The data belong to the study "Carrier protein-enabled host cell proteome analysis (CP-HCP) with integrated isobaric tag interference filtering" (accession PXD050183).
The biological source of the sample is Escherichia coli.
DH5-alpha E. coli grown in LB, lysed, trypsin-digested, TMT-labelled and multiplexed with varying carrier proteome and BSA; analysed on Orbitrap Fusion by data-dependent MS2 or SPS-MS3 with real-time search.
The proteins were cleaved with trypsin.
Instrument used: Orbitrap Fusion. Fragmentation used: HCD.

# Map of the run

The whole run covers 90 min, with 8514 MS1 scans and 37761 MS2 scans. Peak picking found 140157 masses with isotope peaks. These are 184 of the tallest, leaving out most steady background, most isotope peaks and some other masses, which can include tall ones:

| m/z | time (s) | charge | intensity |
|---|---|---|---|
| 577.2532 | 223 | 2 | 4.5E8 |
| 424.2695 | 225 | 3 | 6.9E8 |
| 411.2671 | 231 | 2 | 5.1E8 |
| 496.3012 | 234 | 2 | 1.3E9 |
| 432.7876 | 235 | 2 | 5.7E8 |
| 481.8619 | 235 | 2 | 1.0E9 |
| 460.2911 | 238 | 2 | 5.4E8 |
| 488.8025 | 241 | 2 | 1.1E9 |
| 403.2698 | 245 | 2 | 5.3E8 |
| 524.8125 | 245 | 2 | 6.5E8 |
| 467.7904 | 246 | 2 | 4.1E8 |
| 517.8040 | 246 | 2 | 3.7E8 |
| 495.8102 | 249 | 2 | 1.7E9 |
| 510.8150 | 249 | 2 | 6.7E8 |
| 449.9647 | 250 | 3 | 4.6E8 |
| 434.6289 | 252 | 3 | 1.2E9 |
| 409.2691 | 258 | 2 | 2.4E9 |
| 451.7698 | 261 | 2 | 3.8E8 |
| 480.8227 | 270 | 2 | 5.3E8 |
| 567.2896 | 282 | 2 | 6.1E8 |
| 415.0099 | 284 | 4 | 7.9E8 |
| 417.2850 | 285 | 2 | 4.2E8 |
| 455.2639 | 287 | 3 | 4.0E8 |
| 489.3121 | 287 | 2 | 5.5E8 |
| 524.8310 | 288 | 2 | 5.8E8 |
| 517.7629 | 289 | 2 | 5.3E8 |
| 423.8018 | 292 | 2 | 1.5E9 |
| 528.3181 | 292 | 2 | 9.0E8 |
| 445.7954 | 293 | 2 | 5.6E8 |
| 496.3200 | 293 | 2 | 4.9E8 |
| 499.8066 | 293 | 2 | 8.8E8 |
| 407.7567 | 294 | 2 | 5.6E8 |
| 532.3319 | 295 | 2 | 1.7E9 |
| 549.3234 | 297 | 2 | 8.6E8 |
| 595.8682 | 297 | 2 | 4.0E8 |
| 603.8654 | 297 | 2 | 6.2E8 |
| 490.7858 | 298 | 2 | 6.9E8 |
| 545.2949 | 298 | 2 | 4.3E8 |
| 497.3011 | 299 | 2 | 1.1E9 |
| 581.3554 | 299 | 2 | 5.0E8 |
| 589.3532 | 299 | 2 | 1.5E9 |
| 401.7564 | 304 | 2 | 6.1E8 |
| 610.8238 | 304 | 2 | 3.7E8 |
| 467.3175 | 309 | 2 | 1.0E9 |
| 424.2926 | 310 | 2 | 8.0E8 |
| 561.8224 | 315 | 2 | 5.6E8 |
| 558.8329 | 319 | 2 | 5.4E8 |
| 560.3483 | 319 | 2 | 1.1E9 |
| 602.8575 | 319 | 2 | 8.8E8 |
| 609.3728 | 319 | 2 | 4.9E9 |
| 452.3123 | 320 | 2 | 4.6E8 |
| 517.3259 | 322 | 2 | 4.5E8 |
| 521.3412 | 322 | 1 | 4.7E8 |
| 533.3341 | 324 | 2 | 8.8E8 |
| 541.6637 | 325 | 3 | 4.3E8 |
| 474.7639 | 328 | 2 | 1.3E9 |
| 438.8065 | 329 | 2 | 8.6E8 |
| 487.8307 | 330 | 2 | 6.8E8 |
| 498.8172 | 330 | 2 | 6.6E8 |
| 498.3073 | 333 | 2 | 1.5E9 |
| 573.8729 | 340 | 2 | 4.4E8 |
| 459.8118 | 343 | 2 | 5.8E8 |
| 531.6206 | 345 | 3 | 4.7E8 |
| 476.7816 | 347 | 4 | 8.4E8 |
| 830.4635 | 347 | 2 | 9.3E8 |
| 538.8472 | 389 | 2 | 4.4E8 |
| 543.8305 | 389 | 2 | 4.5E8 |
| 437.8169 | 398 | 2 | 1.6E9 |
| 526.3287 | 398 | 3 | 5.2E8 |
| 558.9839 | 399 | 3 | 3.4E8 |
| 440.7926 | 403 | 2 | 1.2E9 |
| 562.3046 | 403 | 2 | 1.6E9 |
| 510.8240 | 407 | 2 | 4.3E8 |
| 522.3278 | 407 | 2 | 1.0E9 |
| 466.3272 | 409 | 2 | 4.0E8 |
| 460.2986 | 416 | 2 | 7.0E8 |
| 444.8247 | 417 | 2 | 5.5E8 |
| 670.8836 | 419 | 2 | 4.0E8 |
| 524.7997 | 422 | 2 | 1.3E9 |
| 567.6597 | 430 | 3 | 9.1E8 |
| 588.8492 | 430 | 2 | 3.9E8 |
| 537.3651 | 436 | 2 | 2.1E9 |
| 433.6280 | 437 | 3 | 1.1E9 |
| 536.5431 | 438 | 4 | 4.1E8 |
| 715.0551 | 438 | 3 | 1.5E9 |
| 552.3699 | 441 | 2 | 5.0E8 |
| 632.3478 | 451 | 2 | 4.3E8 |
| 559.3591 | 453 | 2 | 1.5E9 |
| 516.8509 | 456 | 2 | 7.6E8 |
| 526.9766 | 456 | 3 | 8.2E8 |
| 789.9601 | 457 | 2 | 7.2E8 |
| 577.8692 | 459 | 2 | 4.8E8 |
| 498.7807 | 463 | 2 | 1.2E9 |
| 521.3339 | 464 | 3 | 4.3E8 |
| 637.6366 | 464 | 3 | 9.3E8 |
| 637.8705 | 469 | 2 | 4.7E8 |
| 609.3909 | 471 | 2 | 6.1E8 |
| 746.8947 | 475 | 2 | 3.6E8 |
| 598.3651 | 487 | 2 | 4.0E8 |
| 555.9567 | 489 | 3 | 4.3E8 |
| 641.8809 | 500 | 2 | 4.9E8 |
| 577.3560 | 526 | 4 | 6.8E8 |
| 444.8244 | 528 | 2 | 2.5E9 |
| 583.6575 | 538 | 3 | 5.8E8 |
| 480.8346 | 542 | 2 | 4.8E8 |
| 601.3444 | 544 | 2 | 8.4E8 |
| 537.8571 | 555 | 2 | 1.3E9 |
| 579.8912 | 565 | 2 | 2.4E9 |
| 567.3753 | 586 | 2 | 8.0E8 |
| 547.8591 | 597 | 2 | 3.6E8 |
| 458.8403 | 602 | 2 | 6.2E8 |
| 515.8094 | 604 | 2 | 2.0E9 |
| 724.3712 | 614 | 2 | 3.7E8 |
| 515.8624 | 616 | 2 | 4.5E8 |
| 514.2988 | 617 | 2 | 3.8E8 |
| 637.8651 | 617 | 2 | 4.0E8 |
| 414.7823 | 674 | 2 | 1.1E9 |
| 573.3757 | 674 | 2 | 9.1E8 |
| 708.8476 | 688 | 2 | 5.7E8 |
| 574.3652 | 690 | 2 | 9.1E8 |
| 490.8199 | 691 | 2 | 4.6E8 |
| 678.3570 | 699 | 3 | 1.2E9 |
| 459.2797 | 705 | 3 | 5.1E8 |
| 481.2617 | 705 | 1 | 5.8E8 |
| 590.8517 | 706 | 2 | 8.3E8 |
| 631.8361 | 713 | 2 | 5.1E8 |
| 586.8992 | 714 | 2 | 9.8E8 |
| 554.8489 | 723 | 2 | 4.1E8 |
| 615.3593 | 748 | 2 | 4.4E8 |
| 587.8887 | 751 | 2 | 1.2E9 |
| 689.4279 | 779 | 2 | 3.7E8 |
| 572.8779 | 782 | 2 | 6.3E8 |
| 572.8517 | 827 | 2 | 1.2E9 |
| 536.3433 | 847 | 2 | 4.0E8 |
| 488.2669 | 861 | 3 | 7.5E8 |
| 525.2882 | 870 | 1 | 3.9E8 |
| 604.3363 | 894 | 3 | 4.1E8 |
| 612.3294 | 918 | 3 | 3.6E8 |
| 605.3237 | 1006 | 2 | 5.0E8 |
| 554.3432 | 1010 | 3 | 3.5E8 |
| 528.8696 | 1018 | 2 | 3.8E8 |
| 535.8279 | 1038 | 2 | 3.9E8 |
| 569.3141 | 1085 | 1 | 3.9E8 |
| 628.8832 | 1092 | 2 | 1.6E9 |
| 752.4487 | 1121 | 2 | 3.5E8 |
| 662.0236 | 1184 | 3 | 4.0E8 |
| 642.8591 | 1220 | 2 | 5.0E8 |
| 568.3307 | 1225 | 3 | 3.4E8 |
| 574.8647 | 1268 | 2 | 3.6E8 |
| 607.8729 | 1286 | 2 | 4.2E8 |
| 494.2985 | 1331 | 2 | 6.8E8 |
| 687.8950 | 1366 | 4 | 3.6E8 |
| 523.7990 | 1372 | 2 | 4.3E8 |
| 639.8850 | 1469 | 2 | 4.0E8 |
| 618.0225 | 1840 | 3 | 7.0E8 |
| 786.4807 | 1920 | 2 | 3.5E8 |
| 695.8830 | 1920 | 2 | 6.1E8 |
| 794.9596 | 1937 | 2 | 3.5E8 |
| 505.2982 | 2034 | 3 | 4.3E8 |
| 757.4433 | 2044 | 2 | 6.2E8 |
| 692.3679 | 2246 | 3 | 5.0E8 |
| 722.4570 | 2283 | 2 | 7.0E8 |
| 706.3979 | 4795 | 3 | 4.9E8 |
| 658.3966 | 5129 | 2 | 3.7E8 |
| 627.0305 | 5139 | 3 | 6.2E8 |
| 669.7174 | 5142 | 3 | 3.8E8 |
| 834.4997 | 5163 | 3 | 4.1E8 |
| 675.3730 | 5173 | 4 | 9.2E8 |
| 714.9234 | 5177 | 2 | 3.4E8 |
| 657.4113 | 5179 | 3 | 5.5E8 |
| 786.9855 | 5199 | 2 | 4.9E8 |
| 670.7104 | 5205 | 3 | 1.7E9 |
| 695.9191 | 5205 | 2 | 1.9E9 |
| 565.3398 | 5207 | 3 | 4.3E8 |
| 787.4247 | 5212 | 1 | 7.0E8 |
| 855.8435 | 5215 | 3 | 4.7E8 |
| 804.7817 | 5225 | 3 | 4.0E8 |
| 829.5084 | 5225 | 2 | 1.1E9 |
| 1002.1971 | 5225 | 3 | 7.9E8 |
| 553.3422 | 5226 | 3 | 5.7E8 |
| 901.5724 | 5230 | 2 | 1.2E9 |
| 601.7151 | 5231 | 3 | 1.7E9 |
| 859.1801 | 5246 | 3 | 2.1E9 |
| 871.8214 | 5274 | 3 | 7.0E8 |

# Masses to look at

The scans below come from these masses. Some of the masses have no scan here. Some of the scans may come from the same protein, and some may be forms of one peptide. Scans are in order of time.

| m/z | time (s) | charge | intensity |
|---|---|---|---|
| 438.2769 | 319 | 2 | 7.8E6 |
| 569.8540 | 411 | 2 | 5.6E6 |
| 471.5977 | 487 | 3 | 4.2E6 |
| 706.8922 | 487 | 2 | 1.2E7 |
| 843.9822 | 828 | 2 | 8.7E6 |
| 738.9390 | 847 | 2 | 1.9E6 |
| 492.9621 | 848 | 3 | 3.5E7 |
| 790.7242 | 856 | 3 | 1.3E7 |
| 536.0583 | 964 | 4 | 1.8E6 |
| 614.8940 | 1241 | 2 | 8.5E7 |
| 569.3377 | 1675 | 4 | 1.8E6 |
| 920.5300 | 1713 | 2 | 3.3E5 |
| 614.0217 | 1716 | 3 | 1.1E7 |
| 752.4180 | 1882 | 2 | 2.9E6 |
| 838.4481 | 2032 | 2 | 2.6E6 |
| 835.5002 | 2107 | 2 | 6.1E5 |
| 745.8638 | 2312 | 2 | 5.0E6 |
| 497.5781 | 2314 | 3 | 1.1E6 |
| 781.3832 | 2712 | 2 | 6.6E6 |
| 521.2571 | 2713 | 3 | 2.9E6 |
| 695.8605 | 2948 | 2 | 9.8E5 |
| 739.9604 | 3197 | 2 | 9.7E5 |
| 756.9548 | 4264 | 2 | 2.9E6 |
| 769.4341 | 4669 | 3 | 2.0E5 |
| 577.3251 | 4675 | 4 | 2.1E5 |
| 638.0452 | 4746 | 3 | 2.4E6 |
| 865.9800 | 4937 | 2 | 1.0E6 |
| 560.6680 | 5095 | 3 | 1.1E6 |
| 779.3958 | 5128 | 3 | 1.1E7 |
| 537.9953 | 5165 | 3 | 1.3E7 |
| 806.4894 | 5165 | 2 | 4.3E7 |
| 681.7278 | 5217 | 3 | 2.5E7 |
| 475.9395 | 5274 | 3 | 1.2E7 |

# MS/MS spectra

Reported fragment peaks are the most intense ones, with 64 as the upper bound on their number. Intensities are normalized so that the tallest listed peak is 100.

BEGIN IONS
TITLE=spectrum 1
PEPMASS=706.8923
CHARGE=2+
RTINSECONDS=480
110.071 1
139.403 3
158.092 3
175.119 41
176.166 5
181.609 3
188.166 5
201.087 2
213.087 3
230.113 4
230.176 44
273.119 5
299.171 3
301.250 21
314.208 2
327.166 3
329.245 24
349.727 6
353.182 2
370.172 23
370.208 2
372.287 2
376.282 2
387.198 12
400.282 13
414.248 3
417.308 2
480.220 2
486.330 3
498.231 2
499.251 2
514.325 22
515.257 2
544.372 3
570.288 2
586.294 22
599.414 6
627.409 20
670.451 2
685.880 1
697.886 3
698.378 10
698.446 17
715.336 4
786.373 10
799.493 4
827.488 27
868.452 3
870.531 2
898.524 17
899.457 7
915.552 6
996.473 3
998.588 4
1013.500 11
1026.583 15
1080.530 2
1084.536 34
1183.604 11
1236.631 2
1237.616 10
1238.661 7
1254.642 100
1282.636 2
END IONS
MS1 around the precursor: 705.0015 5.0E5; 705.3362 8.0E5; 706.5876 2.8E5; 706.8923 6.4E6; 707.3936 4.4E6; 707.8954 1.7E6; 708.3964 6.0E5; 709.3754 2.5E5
Ion assignments: 175.119 [y1] | 1084.536 [y10] | 827.488 [b6] | 329.245 [b1] | 370.172 [y3-NH3] | 586.294 [y5] | 514.325 [b3] | 627.409 [b4] | 698.446 [b5] | 898.524 [b7] | 1026.583 [b8] | 400.282 [b2] | 387.198 [y3] | 1013.500 [y9] | 786.373 [y7] | 698.378 [p-NH3²⁺] | 899.457 [y8] | 1238.661 [b10] | 273.119 [y2-NH3] | 799.493 [a6] | 715.336 [y6] | 998.588 [a8] | 213.087 [internal-PD] | 158.092 [y1-NH3] | 697.886 [p-H2O²⁺] | 486.330 [a3] | 996.473 [y9-NH3] | 299.171 [internal-ANL] | 515.257 [y4] | 372.287 [a2] | 498.231 [y4-NH3] | 201.087 [internal-AE] | 370.208 [internal-ANLA] | 870.531 [a7]
Leading candidate: [+229.1629]-VANLAEAQPDR - 0.99
From: Glycine--tRNA ligase beta subunit (glyS, P00961)

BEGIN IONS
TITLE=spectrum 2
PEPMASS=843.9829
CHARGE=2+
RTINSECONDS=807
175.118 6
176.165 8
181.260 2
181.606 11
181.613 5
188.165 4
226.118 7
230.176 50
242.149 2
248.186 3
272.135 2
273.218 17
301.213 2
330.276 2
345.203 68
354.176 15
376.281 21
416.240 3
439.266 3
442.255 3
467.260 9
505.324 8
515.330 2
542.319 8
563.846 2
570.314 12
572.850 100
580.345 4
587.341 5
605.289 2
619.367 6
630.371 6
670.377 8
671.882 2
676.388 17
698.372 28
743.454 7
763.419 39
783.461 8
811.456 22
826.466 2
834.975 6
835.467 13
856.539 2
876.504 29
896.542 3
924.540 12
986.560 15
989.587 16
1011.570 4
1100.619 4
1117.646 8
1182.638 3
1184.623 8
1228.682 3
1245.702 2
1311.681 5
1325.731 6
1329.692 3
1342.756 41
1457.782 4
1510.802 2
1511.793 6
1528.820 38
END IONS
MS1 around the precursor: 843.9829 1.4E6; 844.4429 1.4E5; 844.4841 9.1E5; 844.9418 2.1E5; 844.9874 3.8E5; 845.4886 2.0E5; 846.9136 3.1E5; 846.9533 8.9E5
Ion assignments: 345.203 [b1] | 1342.756 [y10] | 763.419 [y5] | 876.504 [y6] | 698.372 [b4] | 811.456 [b5] | 376.281 [y1] | 676.388 [y4] | 989.587 [y7] | 354.176 [internal-PQQ] | 835.467 [p-NH3²⁺] | 570.314 [b3] | 924.540 [b6] | 467.260 [internal-PQQI] | 505.324 [y2] | 1117.646 [y8] | 670.377 [a4] | 542.319 [a3] | 783.461 [a5] | 226.118 [internal-PQ] | 834.975 [p-H2O²⁺] | 619.367 [y3] | 1325.731 [y10-NH3] | 1311.681 [b10] | 1011.570 [b7] | 1100.619 [y8-NH3] | 580.345 [internal-PQQII] | 442.255 [b2] | 1182.638 [b9] | 1228.682 [y9-NH3] | 896.542 [a6] | 242.149 [internal-QI] | 671.882 [y10²⁺] | 1245.702 [y9]
Leading candidate: [+229.1629]-DPQQIISGNEK[+229.1629] - 0.99
From: Glycine--tRNA ligase beta subunit (glyS, P00961)

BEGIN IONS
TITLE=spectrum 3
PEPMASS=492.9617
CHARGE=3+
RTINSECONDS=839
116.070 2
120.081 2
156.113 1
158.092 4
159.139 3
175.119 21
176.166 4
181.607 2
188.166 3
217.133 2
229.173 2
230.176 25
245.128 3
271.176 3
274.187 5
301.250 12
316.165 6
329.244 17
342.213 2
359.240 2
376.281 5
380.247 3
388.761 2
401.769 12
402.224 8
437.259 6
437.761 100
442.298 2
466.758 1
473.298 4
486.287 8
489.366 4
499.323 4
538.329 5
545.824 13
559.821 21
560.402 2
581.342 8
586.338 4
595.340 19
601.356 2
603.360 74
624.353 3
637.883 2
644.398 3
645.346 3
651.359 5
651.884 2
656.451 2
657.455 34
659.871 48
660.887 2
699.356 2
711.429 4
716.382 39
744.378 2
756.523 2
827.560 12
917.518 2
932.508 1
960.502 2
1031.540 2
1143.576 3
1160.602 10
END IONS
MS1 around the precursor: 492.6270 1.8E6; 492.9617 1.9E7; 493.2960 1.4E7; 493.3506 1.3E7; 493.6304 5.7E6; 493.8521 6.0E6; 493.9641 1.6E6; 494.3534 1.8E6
Ion assignments: 437.761 [b4²⁺] | 603.360 [y5] | 175.119 [y1] | 559.821 [b6²⁺] | 595.340 [b7²⁺] | 486.287 [b5²⁺] | 402.224 [b2] | 538.329 [y7²⁺] | 586.338 [y5-NH3] | 158.092 [y1-NH3] | 473.298 [internal-DK[+229.1629]] | 380.247 [b3²⁺] | 271.176 [y2-NH3] | 120.081 [imm(F)] | 342.213 [y3-NH3] | 359.240 [y3] | 651.884 [b8²⁺]
Leading candidate: [+229.1629]-GDK[+229.1629]DPFALR - 0.99
From: Glycine--tRNA ligase beta subunit (glyS, P00961)

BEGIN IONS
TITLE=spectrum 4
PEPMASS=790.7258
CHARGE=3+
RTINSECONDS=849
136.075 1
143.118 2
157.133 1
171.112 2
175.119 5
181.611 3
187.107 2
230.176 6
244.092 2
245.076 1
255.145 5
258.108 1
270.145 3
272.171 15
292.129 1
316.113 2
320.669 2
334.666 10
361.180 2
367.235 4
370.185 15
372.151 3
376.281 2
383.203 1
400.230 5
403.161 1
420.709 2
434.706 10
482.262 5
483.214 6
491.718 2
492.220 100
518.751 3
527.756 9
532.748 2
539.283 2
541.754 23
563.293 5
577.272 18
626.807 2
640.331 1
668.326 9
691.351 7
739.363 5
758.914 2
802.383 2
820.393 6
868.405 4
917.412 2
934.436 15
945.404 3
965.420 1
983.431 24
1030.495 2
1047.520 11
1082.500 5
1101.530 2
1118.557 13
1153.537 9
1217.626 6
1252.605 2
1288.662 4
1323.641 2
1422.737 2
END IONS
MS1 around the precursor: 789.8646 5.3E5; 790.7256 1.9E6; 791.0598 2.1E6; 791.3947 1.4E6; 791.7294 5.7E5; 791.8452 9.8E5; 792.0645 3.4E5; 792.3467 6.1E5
Ion assignments: 492.220 [b7²⁺] | 983.431 [b7] | 541.754 [b8²⁺] | 577.272 [b9²⁺] | 272.171 [y2] | 934.436 [y7] | 370.185 [b5²⁺] | 1118.557 [y9] | 1047.520 [y8] | 434.706 [b6²⁺] | 334.666 [b4²⁺] | 1153.537 [b9] | 668.326 [b4] | 691.351 [y5] | 483.214 [b7-H2O²⁺] | 820.393 [y6] | 1217.626 [y10] | 563.293 [y4] | 1082.500 [b8] | 739.363 [b5] | 175.119 [y1] | 482.262 [b2] | 255.145 [y2-NH3] | 400.230 [y3] | 868.405 [b6] | 367.235 [b1] | 1288.662 [y11] | 372.151 [internal-NEQ] | 270.145 [b3²⁺] | 917.412 [y7-NH3] | 626.807 [b10²⁺] | 316.113 [internal-AED] | 1101.530 [y9-NH3] | 1252.605 [b10] | 244.092 [internal-NE] | 539.283 [b3] | 532.748 [b8-H2O²⁺] | 171.112 [internal-VA] | 361.180 [b5-H2O²⁺] | 802.383 [y6-H2O] | 1323.641 [b11] | 1030.495 [y8-NH3] | 143.118 [internal-VA-CO] | 640.331 [a4] | 383.203 [y3-NH3] | 136.075 [imm(Y)] | 292.129 [internal-QY] | 258.108 [internal-EQ] | 245.076 [internal-ED] | 965.420 [b7-H2O]
Leading candidate: [+229.1629]-HDGEAEDVAVALNEQYQPR - 0.99
From: Glycine--tRNA ligase beta subunit (glyS, P00961)

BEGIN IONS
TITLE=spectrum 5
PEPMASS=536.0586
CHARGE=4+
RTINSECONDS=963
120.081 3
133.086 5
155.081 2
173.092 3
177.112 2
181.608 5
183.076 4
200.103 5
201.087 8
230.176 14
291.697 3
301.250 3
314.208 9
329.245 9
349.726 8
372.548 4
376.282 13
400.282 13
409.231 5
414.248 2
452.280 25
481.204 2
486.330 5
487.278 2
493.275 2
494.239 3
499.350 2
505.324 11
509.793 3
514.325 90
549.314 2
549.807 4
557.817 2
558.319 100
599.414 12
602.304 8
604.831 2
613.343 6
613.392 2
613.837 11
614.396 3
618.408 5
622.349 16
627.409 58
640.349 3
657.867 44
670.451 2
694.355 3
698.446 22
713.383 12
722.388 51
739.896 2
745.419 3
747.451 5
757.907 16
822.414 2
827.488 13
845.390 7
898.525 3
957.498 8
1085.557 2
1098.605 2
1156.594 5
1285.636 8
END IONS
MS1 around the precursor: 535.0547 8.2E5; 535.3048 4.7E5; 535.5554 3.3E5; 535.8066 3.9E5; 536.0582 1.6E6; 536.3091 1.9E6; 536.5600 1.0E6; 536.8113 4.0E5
Against scan 1, this peptide measures about 728.44 Da heavier. The peaks in common include scan 1's b1, b2, b3, b4, b5, b6 and b7.
Ion assignments: 558.319 [y7²⁺] | 514.325 [b3] | 627.409 [b4] | 722.388 [y10²⁺] | 657.867 [y9²⁺] | 452.280 [y5²⁺] | 698.446 [b5] | 622.349 [y8²⁺] | 757.907 [y11²⁺] | 400.282 [b2] | 827.488 [b6] | 376.282 [y1] | 713.383 [y10-H2O²⁺] | 599.414 [a4] | 505.324 [y2] | 613.837 [y8-NH3²⁺] | 329.245 [b1] | 201.087 [internal-AE] | 613.343 [y8-H2O²⁺] | 486.330 [a3] | 618.408 [y3] | 200.103 [internal-AQ] | 747.451 [y4] | 183.076 [internal-AE-H2O] | 372.548 [y7³⁺] | 549.807 [y7-NH3²⁺] | 898.525 [b7] | 509.793 [y6²⁺] | 173.092 [internal-AE-CO] | 301.250 [a1] | 549.314 [y7-H2O²⁺] | 670.451 [a5] | 1098.605 [y7-NH3]
Leading candidate: [+229.1629]-VANLAEAQPDREIEK[+229.1629] - 0.99
From: Glycine--tRNA ligase beta subunit (glyS, P00961)

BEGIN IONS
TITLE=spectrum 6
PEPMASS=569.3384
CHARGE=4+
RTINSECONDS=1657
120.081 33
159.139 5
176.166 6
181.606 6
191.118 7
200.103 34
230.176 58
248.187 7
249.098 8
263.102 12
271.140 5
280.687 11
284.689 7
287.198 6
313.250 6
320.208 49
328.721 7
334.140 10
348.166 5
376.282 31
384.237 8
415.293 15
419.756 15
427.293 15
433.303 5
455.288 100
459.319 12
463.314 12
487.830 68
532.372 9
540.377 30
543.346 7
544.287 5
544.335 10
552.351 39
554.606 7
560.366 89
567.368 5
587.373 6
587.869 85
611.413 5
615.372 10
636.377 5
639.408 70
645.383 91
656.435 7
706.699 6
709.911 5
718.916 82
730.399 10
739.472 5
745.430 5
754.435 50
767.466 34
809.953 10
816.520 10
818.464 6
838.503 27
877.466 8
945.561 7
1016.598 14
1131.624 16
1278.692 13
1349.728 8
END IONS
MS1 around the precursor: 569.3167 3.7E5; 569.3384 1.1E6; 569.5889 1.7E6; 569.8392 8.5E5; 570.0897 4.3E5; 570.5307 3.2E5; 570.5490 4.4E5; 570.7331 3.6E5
Ion assignments: 455.288 [b3] | 645.383 [y8²⁺] | 560.366 [y3] | 587.869 [y7²⁺] | 718.916 [y9²⁺] | 639.408 [b5] | 487.830 [y5²⁺] | 754.435 [y10²⁺] | 552.351 [y6²⁺] | 767.466 [b6] | 120.081 [imm(F)] | 376.282 [y1] | 838.503 [b7] | 415.293 [internal-GK[+229.1629]] | 427.293 [a3] | 463.314 [y2] | 459.319 [y4²⁺] | 280.687 [y3²⁺] | 544.335 [internal-EGK[+229.1629]] | 615.372 [internal-AEGK[+229.1629]] | 809.953 [y11-NH3²⁺] | 543.346 [y6-H2O²⁺] | 818.464 [y11²⁺] | 287.198 [b1] | 745.430 [y10-H2O²⁺] | 739.472 [a6] | 636.377 [y8-H2O²⁺] | 611.413 [a5] | 709.911 [y9-H2O²⁺]
Leading candidate: [+229.1629]-GPAIAQAFDAEGK[+229.1629]PSK[+229.1629] - 0.99
From: Glycine--tRNA ligase beta subunit (glyS, P00961)

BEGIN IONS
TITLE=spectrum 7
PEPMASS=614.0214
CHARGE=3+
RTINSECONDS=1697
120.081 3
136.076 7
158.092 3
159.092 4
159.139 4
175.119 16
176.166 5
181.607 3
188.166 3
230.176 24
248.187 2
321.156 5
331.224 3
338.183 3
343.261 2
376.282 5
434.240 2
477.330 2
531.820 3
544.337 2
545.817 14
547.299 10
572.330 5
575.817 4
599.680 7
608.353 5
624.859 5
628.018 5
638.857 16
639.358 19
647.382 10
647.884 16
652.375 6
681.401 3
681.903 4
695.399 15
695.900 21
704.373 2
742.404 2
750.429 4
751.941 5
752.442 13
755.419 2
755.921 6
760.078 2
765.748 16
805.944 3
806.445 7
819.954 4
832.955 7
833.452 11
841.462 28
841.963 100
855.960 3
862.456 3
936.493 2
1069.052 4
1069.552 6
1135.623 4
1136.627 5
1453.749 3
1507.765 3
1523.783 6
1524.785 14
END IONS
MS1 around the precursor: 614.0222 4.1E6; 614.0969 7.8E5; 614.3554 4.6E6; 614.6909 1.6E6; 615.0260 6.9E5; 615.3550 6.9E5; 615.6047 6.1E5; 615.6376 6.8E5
Ion assignments: 695.900 [y9-H2O²⁺] | 639.358 [b7²⁺ 13C] | 175.119 [y1] | 638.857 [b7²⁺] | 647.884 [y8²⁺ 13C] | 695.399 [b8²⁺] | 545.817 [b6²⁺] | 833.452 [b10²⁺] | 647.382 [y8²⁺] | 547.299 [b3] | 136.076 [imm(Y)] | 751.941 [b9²⁺] | 608.353 [p-NH3³⁺] | 321.156 [y2-NH3] | 750.429 [y5] | 159.092 [imm(W)] | 158.092 [y1-NH3] | 331.224 [b1] | 862.456 [y6-NH3] | 338.183 [y2] | 936.493 [y7] | 434.240 [y3-NH3] | 755.419 [y10²⁺]
Leading candidate: [+229.1629]-TTDK[+229.1629]GEWLLYR - 0.99
From: Glycine--tRNA ligase beta subunit (glyS, P00961)

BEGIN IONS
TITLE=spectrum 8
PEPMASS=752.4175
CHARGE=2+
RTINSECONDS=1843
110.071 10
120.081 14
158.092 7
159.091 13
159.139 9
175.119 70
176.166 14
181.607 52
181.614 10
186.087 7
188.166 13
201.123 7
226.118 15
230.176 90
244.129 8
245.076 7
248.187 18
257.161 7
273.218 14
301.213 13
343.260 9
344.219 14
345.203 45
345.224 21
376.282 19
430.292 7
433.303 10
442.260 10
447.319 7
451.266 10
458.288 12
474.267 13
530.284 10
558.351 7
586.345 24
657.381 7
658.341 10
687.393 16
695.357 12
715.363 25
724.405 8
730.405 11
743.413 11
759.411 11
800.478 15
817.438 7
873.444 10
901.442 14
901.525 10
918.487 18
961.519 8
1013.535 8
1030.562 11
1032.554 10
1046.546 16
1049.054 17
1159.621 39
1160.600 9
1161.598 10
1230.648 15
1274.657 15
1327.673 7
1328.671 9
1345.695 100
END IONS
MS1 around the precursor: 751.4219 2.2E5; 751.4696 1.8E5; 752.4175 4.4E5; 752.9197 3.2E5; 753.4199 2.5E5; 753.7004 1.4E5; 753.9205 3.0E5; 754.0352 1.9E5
Ion assignments: 175.119 [y1] | 345.203 [b1] | 1159.621 [b8] | 586.345 [b3] | 345.224 [y3] | 918.487 [y8] | 687.393 [b4] | 1046.546 [y9] | 800.478 [b5] | 1230.648 [b9] | 474.267 [y4] | 458.288 [b2] | 1030.562 [b7] | 743.413 [p-H2O²⁺] | 901.525 [b6] | 1013.535 [b7-NH3] | 817.438 [y7] | 257.161 [y2-NH3] | 558.351 [a3] | 158.092 [y1-NH3] | 430.292 [a2]
Leading candidate: [+229.1629]-DLQTLTEEAVR - 0.99
From: Glycine--tRNA ligase beta subunit (glyS, P00961)

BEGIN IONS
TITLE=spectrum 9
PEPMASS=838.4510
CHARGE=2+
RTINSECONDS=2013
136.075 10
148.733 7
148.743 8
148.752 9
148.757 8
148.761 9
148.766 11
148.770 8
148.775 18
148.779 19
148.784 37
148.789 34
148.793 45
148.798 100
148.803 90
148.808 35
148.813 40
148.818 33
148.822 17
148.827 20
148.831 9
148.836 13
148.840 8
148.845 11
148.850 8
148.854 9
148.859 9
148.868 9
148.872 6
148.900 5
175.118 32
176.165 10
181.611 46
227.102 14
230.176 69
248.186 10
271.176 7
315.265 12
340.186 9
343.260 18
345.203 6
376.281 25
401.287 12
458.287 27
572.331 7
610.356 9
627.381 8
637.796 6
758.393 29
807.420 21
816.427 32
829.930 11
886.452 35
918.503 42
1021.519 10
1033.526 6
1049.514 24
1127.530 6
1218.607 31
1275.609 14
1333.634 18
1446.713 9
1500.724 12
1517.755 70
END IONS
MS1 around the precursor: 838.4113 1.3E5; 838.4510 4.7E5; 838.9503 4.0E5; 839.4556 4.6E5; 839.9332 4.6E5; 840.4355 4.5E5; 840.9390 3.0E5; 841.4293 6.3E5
Ion assignments: 918.503 [y7] | 886.452 [b6] | 175.118 [y1] | 1218.607 [y10] | 758.393 [b5] | 458.287 [b2] | 1049.514 [b7] | 343.260 [b1] | 1333.634 [y11] | 1275.609 [b9] | 315.265 [a1] | 401.287 [y3] | 829.930 [p-NH3²⁺] | 136.075 [imm(Y)] | 1021.519 [a7] | 610.356 [y5-NH3] | 340.186 [internal-PEI] | 627.381 [y5] | 271.176 [y2-NH3] | 572.331 [b3] | 1033.526 [y8]
Leading candidate: [+229.1629]-IDNADQYPEILR - 0.99
From: Glycine--tRNA ligase beta subunit (glyS, P00961)

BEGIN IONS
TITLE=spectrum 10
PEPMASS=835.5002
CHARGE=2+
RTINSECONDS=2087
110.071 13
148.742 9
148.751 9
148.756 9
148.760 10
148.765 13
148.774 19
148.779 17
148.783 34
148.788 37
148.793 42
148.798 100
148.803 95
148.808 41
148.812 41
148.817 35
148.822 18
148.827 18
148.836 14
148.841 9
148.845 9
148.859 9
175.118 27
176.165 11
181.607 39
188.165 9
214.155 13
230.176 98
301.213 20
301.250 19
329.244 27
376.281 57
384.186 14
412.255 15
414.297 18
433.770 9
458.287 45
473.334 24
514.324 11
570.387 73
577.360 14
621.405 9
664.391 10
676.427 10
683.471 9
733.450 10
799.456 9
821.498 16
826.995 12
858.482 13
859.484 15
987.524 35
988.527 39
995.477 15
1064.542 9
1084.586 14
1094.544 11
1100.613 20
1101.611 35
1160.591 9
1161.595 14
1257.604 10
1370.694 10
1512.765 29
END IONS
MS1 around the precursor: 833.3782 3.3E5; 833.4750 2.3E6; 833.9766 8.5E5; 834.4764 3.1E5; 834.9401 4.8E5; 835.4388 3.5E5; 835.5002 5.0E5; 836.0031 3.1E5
Ion assignments: 570.387 [y3] | 376.281 [y1] | 458.287 [b2] | 988.527 [b7 13C] | 987.524 [b7] | 329.244 [b1] | 473.334 [y2] | 1100.613 [b8] | 301.250 [a1] | 858.482 [b6] | 826.995 [p-NH3²⁺] | 683.471 [y4]
Leading candidate: [+229.1629]-VEIGTEELPPK[+229.1629] - 0.99
From: Glycine--tRNA ligase beta subunit (glyS, P00961)

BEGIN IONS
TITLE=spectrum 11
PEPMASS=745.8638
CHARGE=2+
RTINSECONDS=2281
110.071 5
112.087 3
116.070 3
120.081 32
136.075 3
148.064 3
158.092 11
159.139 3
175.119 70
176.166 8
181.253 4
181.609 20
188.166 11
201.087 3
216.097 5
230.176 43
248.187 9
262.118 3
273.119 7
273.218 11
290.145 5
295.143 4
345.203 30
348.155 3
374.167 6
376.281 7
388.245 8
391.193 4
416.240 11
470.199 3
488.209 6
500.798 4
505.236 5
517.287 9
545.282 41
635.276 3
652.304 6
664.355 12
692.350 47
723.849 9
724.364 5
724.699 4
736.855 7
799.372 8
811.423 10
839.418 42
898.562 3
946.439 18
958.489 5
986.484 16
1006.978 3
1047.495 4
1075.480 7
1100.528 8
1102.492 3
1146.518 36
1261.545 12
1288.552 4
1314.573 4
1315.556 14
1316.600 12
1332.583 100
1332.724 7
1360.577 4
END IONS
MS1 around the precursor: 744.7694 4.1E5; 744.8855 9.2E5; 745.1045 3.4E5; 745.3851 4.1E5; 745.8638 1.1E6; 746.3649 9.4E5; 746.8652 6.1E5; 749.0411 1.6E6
Ion assignments: 175.119 [y1] | 692.350 [b4] | 839.418 [b5] | 545.282 [b3] | 1146.518 [y9] | 120.081 [imm(F)] | 946.439 [y7] | 986.484 [b6] | 1316.600 [b9] | 416.240 [b2] | 158.092 [y1-NH3] | 811.423 [a5] | 517.287 [a3] | 1100.528 [b7] | 799.372 [y6] | 736.855 [p-H2O²⁺] | 1075.480 [y8] | 273.119 [y2-NH3] | 488.209 [y4-NH3] | 652.304 [y5] | 374.167 [y3-NH3] | 290.145 [y2] | 216.097 [internal-NT] | 958.489 [a6] | 505.236 [y4] | 391.193 [y3] | 295.143 [internal-FF] | 112.087 [imm(R-NH3)] | 635.276 [y5-NH3] | 201.087 [internal-AE] | 262.118 [internal-FN] | 348.155 [internal-AEF]
Leading candidate: [+229.1629]-DAEFFFNTDR - 0.99
From: Glycine--tRNA ligase beta subunit (glyS, P00961)

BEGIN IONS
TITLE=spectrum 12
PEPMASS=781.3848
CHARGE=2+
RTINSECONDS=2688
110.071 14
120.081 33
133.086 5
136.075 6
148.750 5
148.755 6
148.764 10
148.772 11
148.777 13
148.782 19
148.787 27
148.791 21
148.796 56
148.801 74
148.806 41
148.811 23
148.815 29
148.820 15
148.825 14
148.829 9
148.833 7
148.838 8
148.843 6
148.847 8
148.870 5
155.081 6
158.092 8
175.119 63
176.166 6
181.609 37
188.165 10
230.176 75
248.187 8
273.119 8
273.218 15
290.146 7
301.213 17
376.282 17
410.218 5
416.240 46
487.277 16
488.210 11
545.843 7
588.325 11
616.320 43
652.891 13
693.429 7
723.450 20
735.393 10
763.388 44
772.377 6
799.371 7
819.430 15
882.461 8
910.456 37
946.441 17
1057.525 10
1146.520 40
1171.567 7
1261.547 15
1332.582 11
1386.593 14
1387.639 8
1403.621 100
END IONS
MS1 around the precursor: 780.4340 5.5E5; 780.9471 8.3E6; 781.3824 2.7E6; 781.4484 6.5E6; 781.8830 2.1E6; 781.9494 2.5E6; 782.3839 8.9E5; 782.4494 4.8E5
Against scan 11, this peptide measures about 71.04 Da heavier. The peaks in common include scan 11's y1, y2, y6, y7 and y9. Shifted by that mass: that scan's b2 to 487.277 (b3 here), b3 to 616.320 (b4 here), b4 to 763.388 (b5 here), b5 to 910.456 (b6 here), b6 to 1057.525 (b7 here).
Ion assignments: 175.119 [y1] | 416.240 [b2] | 763.388 [b5] | 616.320 [b4] | 1146.520 [y9] | 910.456 [b6] | 120.081 [imm(F)] | 946.441 [y7] | 301.213 [b1] | 487.277 [b3] | 1261.547 [y10] | 588.325 [a4] | 488.210 [y4-NH3] | 1057.525 [b7] | 735.393 [a5] | 882.461 [a6] | 1387.639 [b10] | 273.119 [y2-NH3] | 158.092 [y1-NH3] | 290.146 [y2] | 799.371 [y6] | 1171.567 [b8] | 772.377 [p-H2O²⁺]
Leading candidate: [+229.1629]-ADAEFFFNTDR - 0.99
From: Glycine--tRNA ligase beta subunit (glyS, P00961)

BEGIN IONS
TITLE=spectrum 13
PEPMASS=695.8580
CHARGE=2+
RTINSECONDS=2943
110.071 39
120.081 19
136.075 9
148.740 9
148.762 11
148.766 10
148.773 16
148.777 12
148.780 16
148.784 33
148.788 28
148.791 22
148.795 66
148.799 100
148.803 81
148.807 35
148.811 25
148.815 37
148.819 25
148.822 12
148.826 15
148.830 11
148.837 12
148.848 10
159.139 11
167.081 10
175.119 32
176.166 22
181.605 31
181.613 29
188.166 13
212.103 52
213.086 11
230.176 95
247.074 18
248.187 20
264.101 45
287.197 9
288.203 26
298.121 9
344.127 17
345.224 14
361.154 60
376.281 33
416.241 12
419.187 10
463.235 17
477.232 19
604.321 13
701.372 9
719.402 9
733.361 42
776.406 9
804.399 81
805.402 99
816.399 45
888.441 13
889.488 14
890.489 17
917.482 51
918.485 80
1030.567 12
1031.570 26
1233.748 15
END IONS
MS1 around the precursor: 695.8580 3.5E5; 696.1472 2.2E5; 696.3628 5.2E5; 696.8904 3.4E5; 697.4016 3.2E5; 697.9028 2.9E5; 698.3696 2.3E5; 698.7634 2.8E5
Ion assignments: 804.399 [b6] | 361.154 [y3] | 917.482 [b7] | 264.101 [y2] | 733.361 [b5] | 247.074 [y2-NH3] | 344.127 [y3-NH3] | 889.488 [a7] | 888.441 [y8] | 604.321 [b4] | 1030.567 [b8] | 416.241 [b2] | 776.406 [a6] | 287.197 [b1]
Leading candidate: [+229.1629]-GESTEALLPNM - 0.99
From: Glycine--tRNA ligase beta subunit (glyS, P00961)

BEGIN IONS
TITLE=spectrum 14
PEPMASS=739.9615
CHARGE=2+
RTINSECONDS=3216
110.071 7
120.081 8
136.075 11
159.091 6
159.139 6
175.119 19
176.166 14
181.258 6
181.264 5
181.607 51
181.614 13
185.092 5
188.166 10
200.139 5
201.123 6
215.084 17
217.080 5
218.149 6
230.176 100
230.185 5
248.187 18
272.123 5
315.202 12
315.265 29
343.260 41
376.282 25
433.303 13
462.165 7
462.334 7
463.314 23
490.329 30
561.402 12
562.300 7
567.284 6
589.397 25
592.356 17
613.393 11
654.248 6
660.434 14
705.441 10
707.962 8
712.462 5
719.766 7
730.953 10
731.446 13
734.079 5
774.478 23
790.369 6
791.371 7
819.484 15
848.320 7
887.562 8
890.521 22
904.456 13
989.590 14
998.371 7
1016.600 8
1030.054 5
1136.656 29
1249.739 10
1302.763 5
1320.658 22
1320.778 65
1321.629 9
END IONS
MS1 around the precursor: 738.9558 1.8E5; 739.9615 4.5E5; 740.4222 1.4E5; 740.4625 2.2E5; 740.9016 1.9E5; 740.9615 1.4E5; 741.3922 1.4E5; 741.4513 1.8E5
Ion assignments: 343.260 [b1] | 490.329 [b2] | 315.265 [a1] | 1136.656 [y8] | 376.282 [y1] | 589.397 [b3] | 774.478 [b5] | 463.314 [y2] | 890.521 [y6] | 592.356 [y3] | 819.484 [y5] | 989.590 [y7] | 660.434 [b4] | 731.446 [p-NH3²⁺] | 561.402 [a3] | 705.441 [y4] | 730.953 [p-H2O²⁺] | 887.562 [b6] | 120.081 [imm(F)] | 1016.600 [b7] | 462.334 [a2]
Leading candidate: [+229.1629]-IFVANIESK[+229.1629] - 0.99
From: Glycine--tRNA ligase beta subunit (glyS, P00961)

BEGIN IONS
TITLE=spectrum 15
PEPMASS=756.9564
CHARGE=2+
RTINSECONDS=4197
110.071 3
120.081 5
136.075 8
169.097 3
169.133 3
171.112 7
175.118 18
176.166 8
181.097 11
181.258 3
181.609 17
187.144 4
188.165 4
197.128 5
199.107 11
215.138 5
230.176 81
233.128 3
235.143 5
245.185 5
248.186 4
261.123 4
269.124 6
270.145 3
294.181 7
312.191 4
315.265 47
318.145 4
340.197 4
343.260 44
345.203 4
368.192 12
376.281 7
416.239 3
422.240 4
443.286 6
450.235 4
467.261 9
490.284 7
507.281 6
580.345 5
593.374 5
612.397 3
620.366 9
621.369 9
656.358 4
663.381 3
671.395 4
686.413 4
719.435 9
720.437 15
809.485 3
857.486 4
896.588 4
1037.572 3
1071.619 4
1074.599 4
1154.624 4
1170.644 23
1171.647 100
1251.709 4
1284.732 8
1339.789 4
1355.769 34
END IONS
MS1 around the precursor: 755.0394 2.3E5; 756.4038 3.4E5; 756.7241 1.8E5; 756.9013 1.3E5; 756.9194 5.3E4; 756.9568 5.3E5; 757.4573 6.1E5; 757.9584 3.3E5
Ion assignments: -
Leading candidate: unassigned

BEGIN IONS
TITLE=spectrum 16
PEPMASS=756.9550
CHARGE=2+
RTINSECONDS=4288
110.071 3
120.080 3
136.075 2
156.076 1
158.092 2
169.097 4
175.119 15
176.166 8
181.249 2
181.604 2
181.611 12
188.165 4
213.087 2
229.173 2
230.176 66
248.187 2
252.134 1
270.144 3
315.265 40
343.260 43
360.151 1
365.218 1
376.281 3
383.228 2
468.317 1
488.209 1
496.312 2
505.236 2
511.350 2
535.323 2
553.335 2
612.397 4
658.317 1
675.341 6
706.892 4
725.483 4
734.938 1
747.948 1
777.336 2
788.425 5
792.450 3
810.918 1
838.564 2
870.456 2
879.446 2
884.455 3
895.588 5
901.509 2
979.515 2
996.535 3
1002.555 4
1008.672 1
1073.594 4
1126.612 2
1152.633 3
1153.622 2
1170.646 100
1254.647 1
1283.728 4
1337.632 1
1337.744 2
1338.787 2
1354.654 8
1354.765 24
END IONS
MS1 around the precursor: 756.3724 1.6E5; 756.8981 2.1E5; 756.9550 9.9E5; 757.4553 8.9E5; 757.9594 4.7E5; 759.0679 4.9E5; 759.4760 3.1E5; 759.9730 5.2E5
Ion assignments: 1170.646 [y11] | 343.260 [b1] | 315.265 [a1] | 175.119 [y1] | 675.341 [y6] | 895.588 [b7] | 788.425 [y7] | 1073.594 [y10] | 1002.555 [y9] | 169.097 [internal-PA] | 612.397 [b4] | 725.483 [b5] | 270.144 [internal-PAT] | 1152.633 [y11-H2O] | 901.509 [y8] | 838.564 [b6] | 553.335 [internal-PATILG] | 1153.622 [y11-NH3] | 383.228 [internal-PATI] | 158.092 [y1-NH3] | 511.350 [b3] | 1338.787 [b11] | 496.312 [internal-PATIL] | 505.236 [y4] | 252.134 [internal-PAT-H2O] | 488.209 [y4-NH3] | 747.948 [p-H2O²⁺] | 658.317 [y6-NH3] | 360.151 [y3-NH3] | 1008.672 [b8]
Leading candidate: [+229.1629]-IPATILGIQSDR - 0.99
From: Glycine--tRNA ligase beta subunit (glyS, P00961)

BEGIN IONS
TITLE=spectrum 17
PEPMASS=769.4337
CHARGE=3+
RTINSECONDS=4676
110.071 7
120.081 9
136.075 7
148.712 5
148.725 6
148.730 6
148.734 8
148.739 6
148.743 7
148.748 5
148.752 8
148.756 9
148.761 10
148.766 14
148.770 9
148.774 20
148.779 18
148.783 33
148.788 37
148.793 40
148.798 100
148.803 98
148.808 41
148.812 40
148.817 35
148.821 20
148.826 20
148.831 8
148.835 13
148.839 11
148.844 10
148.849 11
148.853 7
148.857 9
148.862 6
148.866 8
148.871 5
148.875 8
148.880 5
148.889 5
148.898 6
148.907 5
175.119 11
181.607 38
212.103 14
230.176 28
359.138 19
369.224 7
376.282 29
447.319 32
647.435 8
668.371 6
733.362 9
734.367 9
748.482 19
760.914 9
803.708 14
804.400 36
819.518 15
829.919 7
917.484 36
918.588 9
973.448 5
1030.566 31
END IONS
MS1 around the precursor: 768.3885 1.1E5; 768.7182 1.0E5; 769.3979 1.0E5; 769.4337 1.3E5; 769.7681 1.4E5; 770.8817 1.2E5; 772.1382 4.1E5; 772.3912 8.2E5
Compared with scan 13, the neutral mass is about 915.58 Da heavier. Shared peaks include that scan's b5, b6, b7 and b8.
Ion assignments: 917.484 [b7] | 804.400 [b6] | 447.319 [y2] | 1030.566 [b8] | 376.282 [y1] | 748.482 [y5] | 819.518 [y6] | 918.588 [y7] | 733.362 [b5] | 647.435 [y4]
Leading candidate: [+229.1629]-GESTEALLPNM[+15.9949]VATSLAK[+229.1629] - 0.99
From: Glycine--tRNA ligase beta subunit (glyS, P00961)

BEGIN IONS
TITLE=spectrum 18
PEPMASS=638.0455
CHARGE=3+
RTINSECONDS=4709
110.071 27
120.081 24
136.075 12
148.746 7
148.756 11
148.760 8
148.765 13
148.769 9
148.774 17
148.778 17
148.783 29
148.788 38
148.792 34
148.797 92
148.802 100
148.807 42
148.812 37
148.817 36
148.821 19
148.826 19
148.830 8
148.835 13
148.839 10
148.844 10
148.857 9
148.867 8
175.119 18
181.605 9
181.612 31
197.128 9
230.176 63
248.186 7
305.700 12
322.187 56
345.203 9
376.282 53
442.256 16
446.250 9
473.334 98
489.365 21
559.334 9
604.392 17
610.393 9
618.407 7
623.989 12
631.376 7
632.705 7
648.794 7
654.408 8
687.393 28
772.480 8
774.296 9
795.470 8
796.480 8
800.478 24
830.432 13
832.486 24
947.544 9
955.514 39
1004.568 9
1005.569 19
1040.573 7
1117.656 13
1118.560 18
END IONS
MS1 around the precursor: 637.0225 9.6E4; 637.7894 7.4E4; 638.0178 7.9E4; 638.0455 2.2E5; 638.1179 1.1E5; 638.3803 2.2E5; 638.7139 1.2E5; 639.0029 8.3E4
Ion assignments: 473.334 [y2] | 376.282 [y1] | 687.393 [b5] | 110.071 [imm(H)] | 120.081 [imm(F)] | 800.478 [b6] | 1117.656 [b9] | 305.700 [y3²⁺] | 947.544 [b7] | 345.203 [b1] | 446.250 [b2] | 1004.568 [b8] | 610.393 [y3] | 559.334 [b3] | 796.480 [y5 13C] | 795.470 [y5] | 772.480 [a6]
Leading candidate: [+229.1629]-DTLAGIFGIGQHPK[+229.1629] - 0.99
From: Glycine--tRNA ligase beta subunit (glyS, P00961)

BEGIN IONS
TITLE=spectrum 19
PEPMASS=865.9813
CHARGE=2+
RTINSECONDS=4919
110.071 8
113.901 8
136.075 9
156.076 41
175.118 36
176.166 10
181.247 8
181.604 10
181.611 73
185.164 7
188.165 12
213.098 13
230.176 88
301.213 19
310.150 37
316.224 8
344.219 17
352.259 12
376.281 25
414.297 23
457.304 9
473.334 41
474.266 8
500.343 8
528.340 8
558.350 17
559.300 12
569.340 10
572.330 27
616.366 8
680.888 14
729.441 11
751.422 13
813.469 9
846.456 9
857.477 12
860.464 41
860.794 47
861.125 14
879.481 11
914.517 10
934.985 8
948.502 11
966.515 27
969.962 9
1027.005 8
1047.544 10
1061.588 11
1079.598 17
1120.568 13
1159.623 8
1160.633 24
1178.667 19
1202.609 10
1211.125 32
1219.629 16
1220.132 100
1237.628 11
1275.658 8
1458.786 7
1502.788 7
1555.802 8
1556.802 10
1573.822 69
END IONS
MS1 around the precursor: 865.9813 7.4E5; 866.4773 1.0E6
Relative to scan 8, the neutral mass is about 227.13 Da heavier. Shared peaks include scan 8's y1 and y4. Moved by the same mass: scan 8's b1 to 572.330 (b3 here), b3 to 813.469 (b5 here), b4 to 914.517 (b6 here).
Ion assignments: 175.118 [y1] | 572.330 [b3] | 344.219 [b1] | 857.477 [p-NH3²⁺] | 914.517 [b6] | 457.304 [b2] | 813.469 [b5] | 474.266 [y4] | 1159.623 [y10] | 316.224 [a1]
Leading candidate: [+229.1629]-NLDLQTLTEEAVR - 0.75
From: Glycine--tRNA ligase beta subunit (glyS, P00961), if the peptide is right

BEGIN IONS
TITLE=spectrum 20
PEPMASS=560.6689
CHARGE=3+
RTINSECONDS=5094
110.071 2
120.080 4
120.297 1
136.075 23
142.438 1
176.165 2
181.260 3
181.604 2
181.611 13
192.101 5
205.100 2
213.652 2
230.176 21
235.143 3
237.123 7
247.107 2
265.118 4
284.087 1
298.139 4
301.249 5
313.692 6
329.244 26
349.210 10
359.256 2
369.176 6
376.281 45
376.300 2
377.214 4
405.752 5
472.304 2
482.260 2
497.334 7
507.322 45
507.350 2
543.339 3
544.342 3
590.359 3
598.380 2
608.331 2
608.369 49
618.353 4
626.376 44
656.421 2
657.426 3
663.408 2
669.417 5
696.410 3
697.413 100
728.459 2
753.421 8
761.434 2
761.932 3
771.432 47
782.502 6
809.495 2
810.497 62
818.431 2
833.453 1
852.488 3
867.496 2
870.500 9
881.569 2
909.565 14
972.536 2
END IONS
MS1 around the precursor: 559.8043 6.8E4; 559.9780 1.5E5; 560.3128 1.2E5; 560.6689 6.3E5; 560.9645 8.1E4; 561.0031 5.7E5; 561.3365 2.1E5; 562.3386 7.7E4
Ion assignments: 697.413 [b5] | 810.497 [b6] | 608.369 [y3] | 771.432 [y4] | 507.322 [y2] | 376.281 [y1] | 626.376 [b4] | 329.244 [b1] | 136.075 [imm(Y)] | 909.565 [b7] | 870.500 [y5] | 753.421 [y4-H2O] | 497.334 [b3] | 782.502 [a6] | 301.249 [a1] | 669.417 [a5] | 377.214 [y4-H2O²⁺] | 590.359 [y3-H2O] | 852.488 [y5-H2O] | 881.569 [a7] | 598.380 [a4] | 359.256 [y1-NH3]
Leading candidate: [+229.1629]-VPAEALVYTMK[+229.1629] - 0.99
From: Glycine--tRNA ligase beta subunit (glyS, P00961)

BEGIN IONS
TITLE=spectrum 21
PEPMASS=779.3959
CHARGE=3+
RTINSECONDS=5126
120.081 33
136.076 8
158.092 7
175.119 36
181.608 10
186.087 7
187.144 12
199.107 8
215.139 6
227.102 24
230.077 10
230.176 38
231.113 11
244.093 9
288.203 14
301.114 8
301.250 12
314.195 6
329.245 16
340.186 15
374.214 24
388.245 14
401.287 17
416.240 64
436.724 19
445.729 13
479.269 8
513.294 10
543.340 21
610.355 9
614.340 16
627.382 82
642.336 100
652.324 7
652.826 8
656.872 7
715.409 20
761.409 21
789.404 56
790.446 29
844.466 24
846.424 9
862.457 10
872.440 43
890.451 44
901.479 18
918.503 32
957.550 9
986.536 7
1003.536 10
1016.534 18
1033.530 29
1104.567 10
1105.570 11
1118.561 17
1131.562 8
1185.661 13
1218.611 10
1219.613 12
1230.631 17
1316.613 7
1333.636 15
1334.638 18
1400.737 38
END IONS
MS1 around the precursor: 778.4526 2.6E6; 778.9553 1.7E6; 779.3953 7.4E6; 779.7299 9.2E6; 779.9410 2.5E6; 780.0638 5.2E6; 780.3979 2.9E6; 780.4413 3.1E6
Compared with scan 9, the neutral mass is about 660.28 Da heavier. Recurring here: scan 9's y1, y3, y5, y7, y8, y10 and y11. Moved by the same mass: that scan's b1 to 1003.536 (b7 here), b2 to 1118.561 (b8 here).
Ion assignments: 642.336 [b4] | 627.382 [y5] | 789.404 [b5] | 890.451 [b6] | 872.440 [b6-H2O] | 175.119 [y1] | 120.081 [imm(F)] | 918.503 [y7] | 1033.530 [y8] | 790.446 [y6] | 227.102 [internal-EP] | 1334.638 [y11 13C] | 901.479 [y7-NH3] | 1118.561 [b8] | 401.287 [y3] | 340.186 [internal-PEI] | 1333.636 [y11] | 288.203 [y2] | 187.144 [internal-TI-CO] | 1219.613 [y10 13C] | 1105.570 [y9 13C] | 1104.567 [y9] | 230.077 [internal-DN] | 1003.536 [b7] | 1218.611 [y10] | 610.355 [y5-NH3] | 244.093 [internal-DQ] | 199.107 [internal-EP-CO] | 301.114 [internal-DNA] | 136.076 [imm(Y)] | 158.092 [y1-NH3] | 186.087 [internal-NA] | 1316.613 [y11-NH3] | 215.139 [internal-TI] | 314.195 [y5²⁺]
Leading candidate: [+229.1629]-GEPEFTIDNADQYPEILR - 0.99
From: Glycine--tRNA ligase beta subunit (glyS, P00961)

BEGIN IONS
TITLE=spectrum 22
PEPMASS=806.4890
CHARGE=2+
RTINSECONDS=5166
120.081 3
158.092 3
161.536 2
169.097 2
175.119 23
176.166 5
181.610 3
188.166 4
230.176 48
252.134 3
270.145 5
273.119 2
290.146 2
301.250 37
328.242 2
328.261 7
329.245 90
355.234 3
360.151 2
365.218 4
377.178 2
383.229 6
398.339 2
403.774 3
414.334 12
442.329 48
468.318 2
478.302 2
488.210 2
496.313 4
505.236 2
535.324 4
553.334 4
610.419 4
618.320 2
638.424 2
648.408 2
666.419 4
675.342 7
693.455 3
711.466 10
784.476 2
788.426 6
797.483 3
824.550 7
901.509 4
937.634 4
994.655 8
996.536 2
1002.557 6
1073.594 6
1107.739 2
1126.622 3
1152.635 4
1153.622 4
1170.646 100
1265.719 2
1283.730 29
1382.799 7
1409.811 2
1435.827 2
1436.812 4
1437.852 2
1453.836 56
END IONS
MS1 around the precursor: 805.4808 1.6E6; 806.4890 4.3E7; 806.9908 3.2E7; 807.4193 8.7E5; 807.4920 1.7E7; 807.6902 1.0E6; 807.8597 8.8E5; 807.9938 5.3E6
Against scan 16, the neutral mass is about 99.07 Da heavier. Shared peaks include scan 16's y1, y4, y6, y7, y8, y9, y10 and y11. Shifted by that mass: that scan's b3 to 610.419 (b4 here), b4 to 711.466 (b5 here), b5 to 824.550 (b6 here), b6 to 937.634 (b7 here), b7 to 994.655 (b8 here).
Ion assignments: 1170.646 [y11] | 1283.730 [y12] | 175.119 [y1] | 711.466 [b5] | 994.655 [b8] | 675.342 [y6] | 824.550 [b6] | 788.426 [y7] | 1073.594 [y10] | 1002.557 [y9] | 383.229 [internal-IPAT] | 270.145 [internal-PAT] | 1152.635 [y11-H2O] | 937.634 [b7] | 901.509 [y8] | 553.334 [internal-PATILG] | 1153.622 [y11-NH3] | 496.313 [internal-PATIL] | 610.419 [b4] | 252.134 [internal-PAT-H2O] | 693.455 [b5-H2O] | 797.483 [p-H2O²⁺] | 158.092 [y1-NH3] | 488.210 [y4-NH3] | 1437.852 [b12] | 1107.739 [b9] | 505.236 [y4] | 169.097 [internal-PA] | 377.178 [y3] | 273.119 [y2-NH3] | 360.151 [y3-NH3] | 1265.719 [y12-H2O] | 290.146 [y2] | 618.320 [y5]
Leading candidate: [+229.1629]-VIPATILGIQSDR - 0.99
From: Glycine--tRNA ligase beta subunit (glyS, P00961)

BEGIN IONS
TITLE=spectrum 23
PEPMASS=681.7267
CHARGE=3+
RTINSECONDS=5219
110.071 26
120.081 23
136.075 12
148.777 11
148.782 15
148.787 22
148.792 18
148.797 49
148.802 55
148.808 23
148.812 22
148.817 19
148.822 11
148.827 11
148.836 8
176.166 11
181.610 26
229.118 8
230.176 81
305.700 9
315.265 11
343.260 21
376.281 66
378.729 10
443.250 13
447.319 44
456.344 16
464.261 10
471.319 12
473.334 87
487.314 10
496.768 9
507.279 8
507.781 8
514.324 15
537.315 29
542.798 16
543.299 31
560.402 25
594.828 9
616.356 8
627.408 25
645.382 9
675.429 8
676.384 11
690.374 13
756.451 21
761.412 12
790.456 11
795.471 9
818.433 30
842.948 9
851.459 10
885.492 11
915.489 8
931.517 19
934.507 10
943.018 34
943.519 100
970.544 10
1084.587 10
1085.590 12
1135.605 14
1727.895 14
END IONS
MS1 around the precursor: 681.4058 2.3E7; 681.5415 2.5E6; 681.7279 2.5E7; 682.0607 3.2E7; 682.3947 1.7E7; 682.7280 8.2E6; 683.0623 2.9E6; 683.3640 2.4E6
Relative to scan 18, the neutral mass is about 131.04 Da heavier. Shared peaks include scan 18's y1, y2, y3²⁺ and y5. Moved by the same mass: that scan's b3 to 690.374 (b4 here), b5 to 818.433 (b6 here), b6 to 931.517 (b7 here), b8 to 1135.605 (b9 here).
Ion assignments: 473.334 [y2] | 376.281 [y1] | 818.433 [b6] | 110.071 [imm(H)] | 120.081 [imm(F)] | 931.517 [b7] | 1135.605 [b9] | 690.374 [b4] | 761.412 [b5] | 305.700 [y3²⁺] | 795.471 [y5]
Leading candidate: [+229.1629]-MDTLAGIFGIGQHPK[+229.1629] - 0.99
From: Glycine--tRNA ligase beta subunit (glyS, P00961)

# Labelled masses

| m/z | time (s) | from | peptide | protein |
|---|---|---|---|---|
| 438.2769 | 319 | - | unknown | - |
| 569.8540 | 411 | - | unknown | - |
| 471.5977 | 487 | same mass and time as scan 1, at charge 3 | [+229.1629]-VANLAEAQPDR | glyS |
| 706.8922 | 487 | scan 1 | [+229.1629]-VANLAEAQPDR | glyS |
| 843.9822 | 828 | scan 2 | [+229.1629]-DPQQIISGNEK[+229.1629] | glyS |
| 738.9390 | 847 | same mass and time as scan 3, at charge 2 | [+229.1629]-GDK[+229.1629]DPFALR | glyS |
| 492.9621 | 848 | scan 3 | [+229.1629]-GDK[+229.1629]DPFALR | glyS |
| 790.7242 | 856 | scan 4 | [+229.1629]-HDGEAEDVAVALNEQYQPR | glyS |
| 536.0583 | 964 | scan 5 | [+229.1629]-VANLAEAQPDREIEK[+229.1629] | glyS |
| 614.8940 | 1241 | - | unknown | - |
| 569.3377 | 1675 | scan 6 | [+229.1629]-GPAIAQAFDAEGK[+229.1629]PSK[+229.1629] | glyS |
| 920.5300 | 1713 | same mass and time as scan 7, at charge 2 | [+229.1629]-TTDK[+229.1629]GEWLLYR | glyS |
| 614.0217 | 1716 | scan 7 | [+229.1629]-TTDK[+229.1629]GEWLLYR | glyS |
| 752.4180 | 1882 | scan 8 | [+229.1629]-DLQTLTEEAVR | glyS |
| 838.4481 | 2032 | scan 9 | [+229.1629]-IDNADQYPEILR | glyS |
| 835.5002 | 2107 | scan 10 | [+229.1629]-VEIGTEELPPK[+229.1629] | glyS |
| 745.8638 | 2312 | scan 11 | [+229.1629]-DAEFFFNTDR | glyS |
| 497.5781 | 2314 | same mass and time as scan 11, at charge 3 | [+229.1629]-DAEFFFNTDR | glyS |
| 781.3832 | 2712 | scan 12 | [+229.1629]-ADAEFFFNTDR | glyS |
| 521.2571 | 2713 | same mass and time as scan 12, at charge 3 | [+229.1629]-ADAEFFFNTDR | glyS |
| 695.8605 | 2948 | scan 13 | [+229.1629]-GESTEALLPNM | glyS |
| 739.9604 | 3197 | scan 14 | [+229.1629]-IFVANIESK[+229.1629] | glyS |
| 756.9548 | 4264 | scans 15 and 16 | [+229.1629]-IPATILGIQSDR | glyS |
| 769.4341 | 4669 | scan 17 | [+229.1629]-GESTEALLPNM[+15.9949]VATSLAK[+229.1629] | glyS |
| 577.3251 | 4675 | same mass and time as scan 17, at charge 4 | [+229.1629]-GESTEALLPNM[+15.9949]VATSLAK[+229.1629] | glyS |
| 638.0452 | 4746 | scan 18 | [+229.1629]-DTLAGIFGIGQHPK[+229.1629] | glyS |
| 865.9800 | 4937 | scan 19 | [+229.1629]-NLDLQTLTEEAVR (uncertain) | glyS, if the peptide is right |
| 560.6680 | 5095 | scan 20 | [+229.1629]-VPAEALVYTMK[+229.1629] | glyS |
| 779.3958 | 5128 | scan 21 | [+229.1629]-GEPEFTIDNADQYPEILR | glyS |
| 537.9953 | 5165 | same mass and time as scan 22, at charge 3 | [+229.1629]-VIPATILGIQSDR | glyS |
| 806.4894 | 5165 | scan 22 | [+229.1629]-VIPATILGIQSDR | glyS |
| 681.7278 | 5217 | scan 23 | [+229.1629]-MDTLAGIFGIGQHPK[+229.1629] | glyS |
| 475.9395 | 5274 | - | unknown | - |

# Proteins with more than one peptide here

- Scans 1, 2, 3, 4, 5, 6, 7, 8, 9, 10, 11, 12, 13, 14, 16, 17, 18, 20, 21, 22 and 23: 21 peptides of Glycine--tRNA ligase beta subunit (glyS, P00961). These scans cover residues 8-18, 58-72, 74-89, 109-119, 124-141, 172-184, 193-210, 272-282, 302-321, 328-338, 419-437, 458-481 and 499-509 of its 689 residues. Scan 19 may belong here too.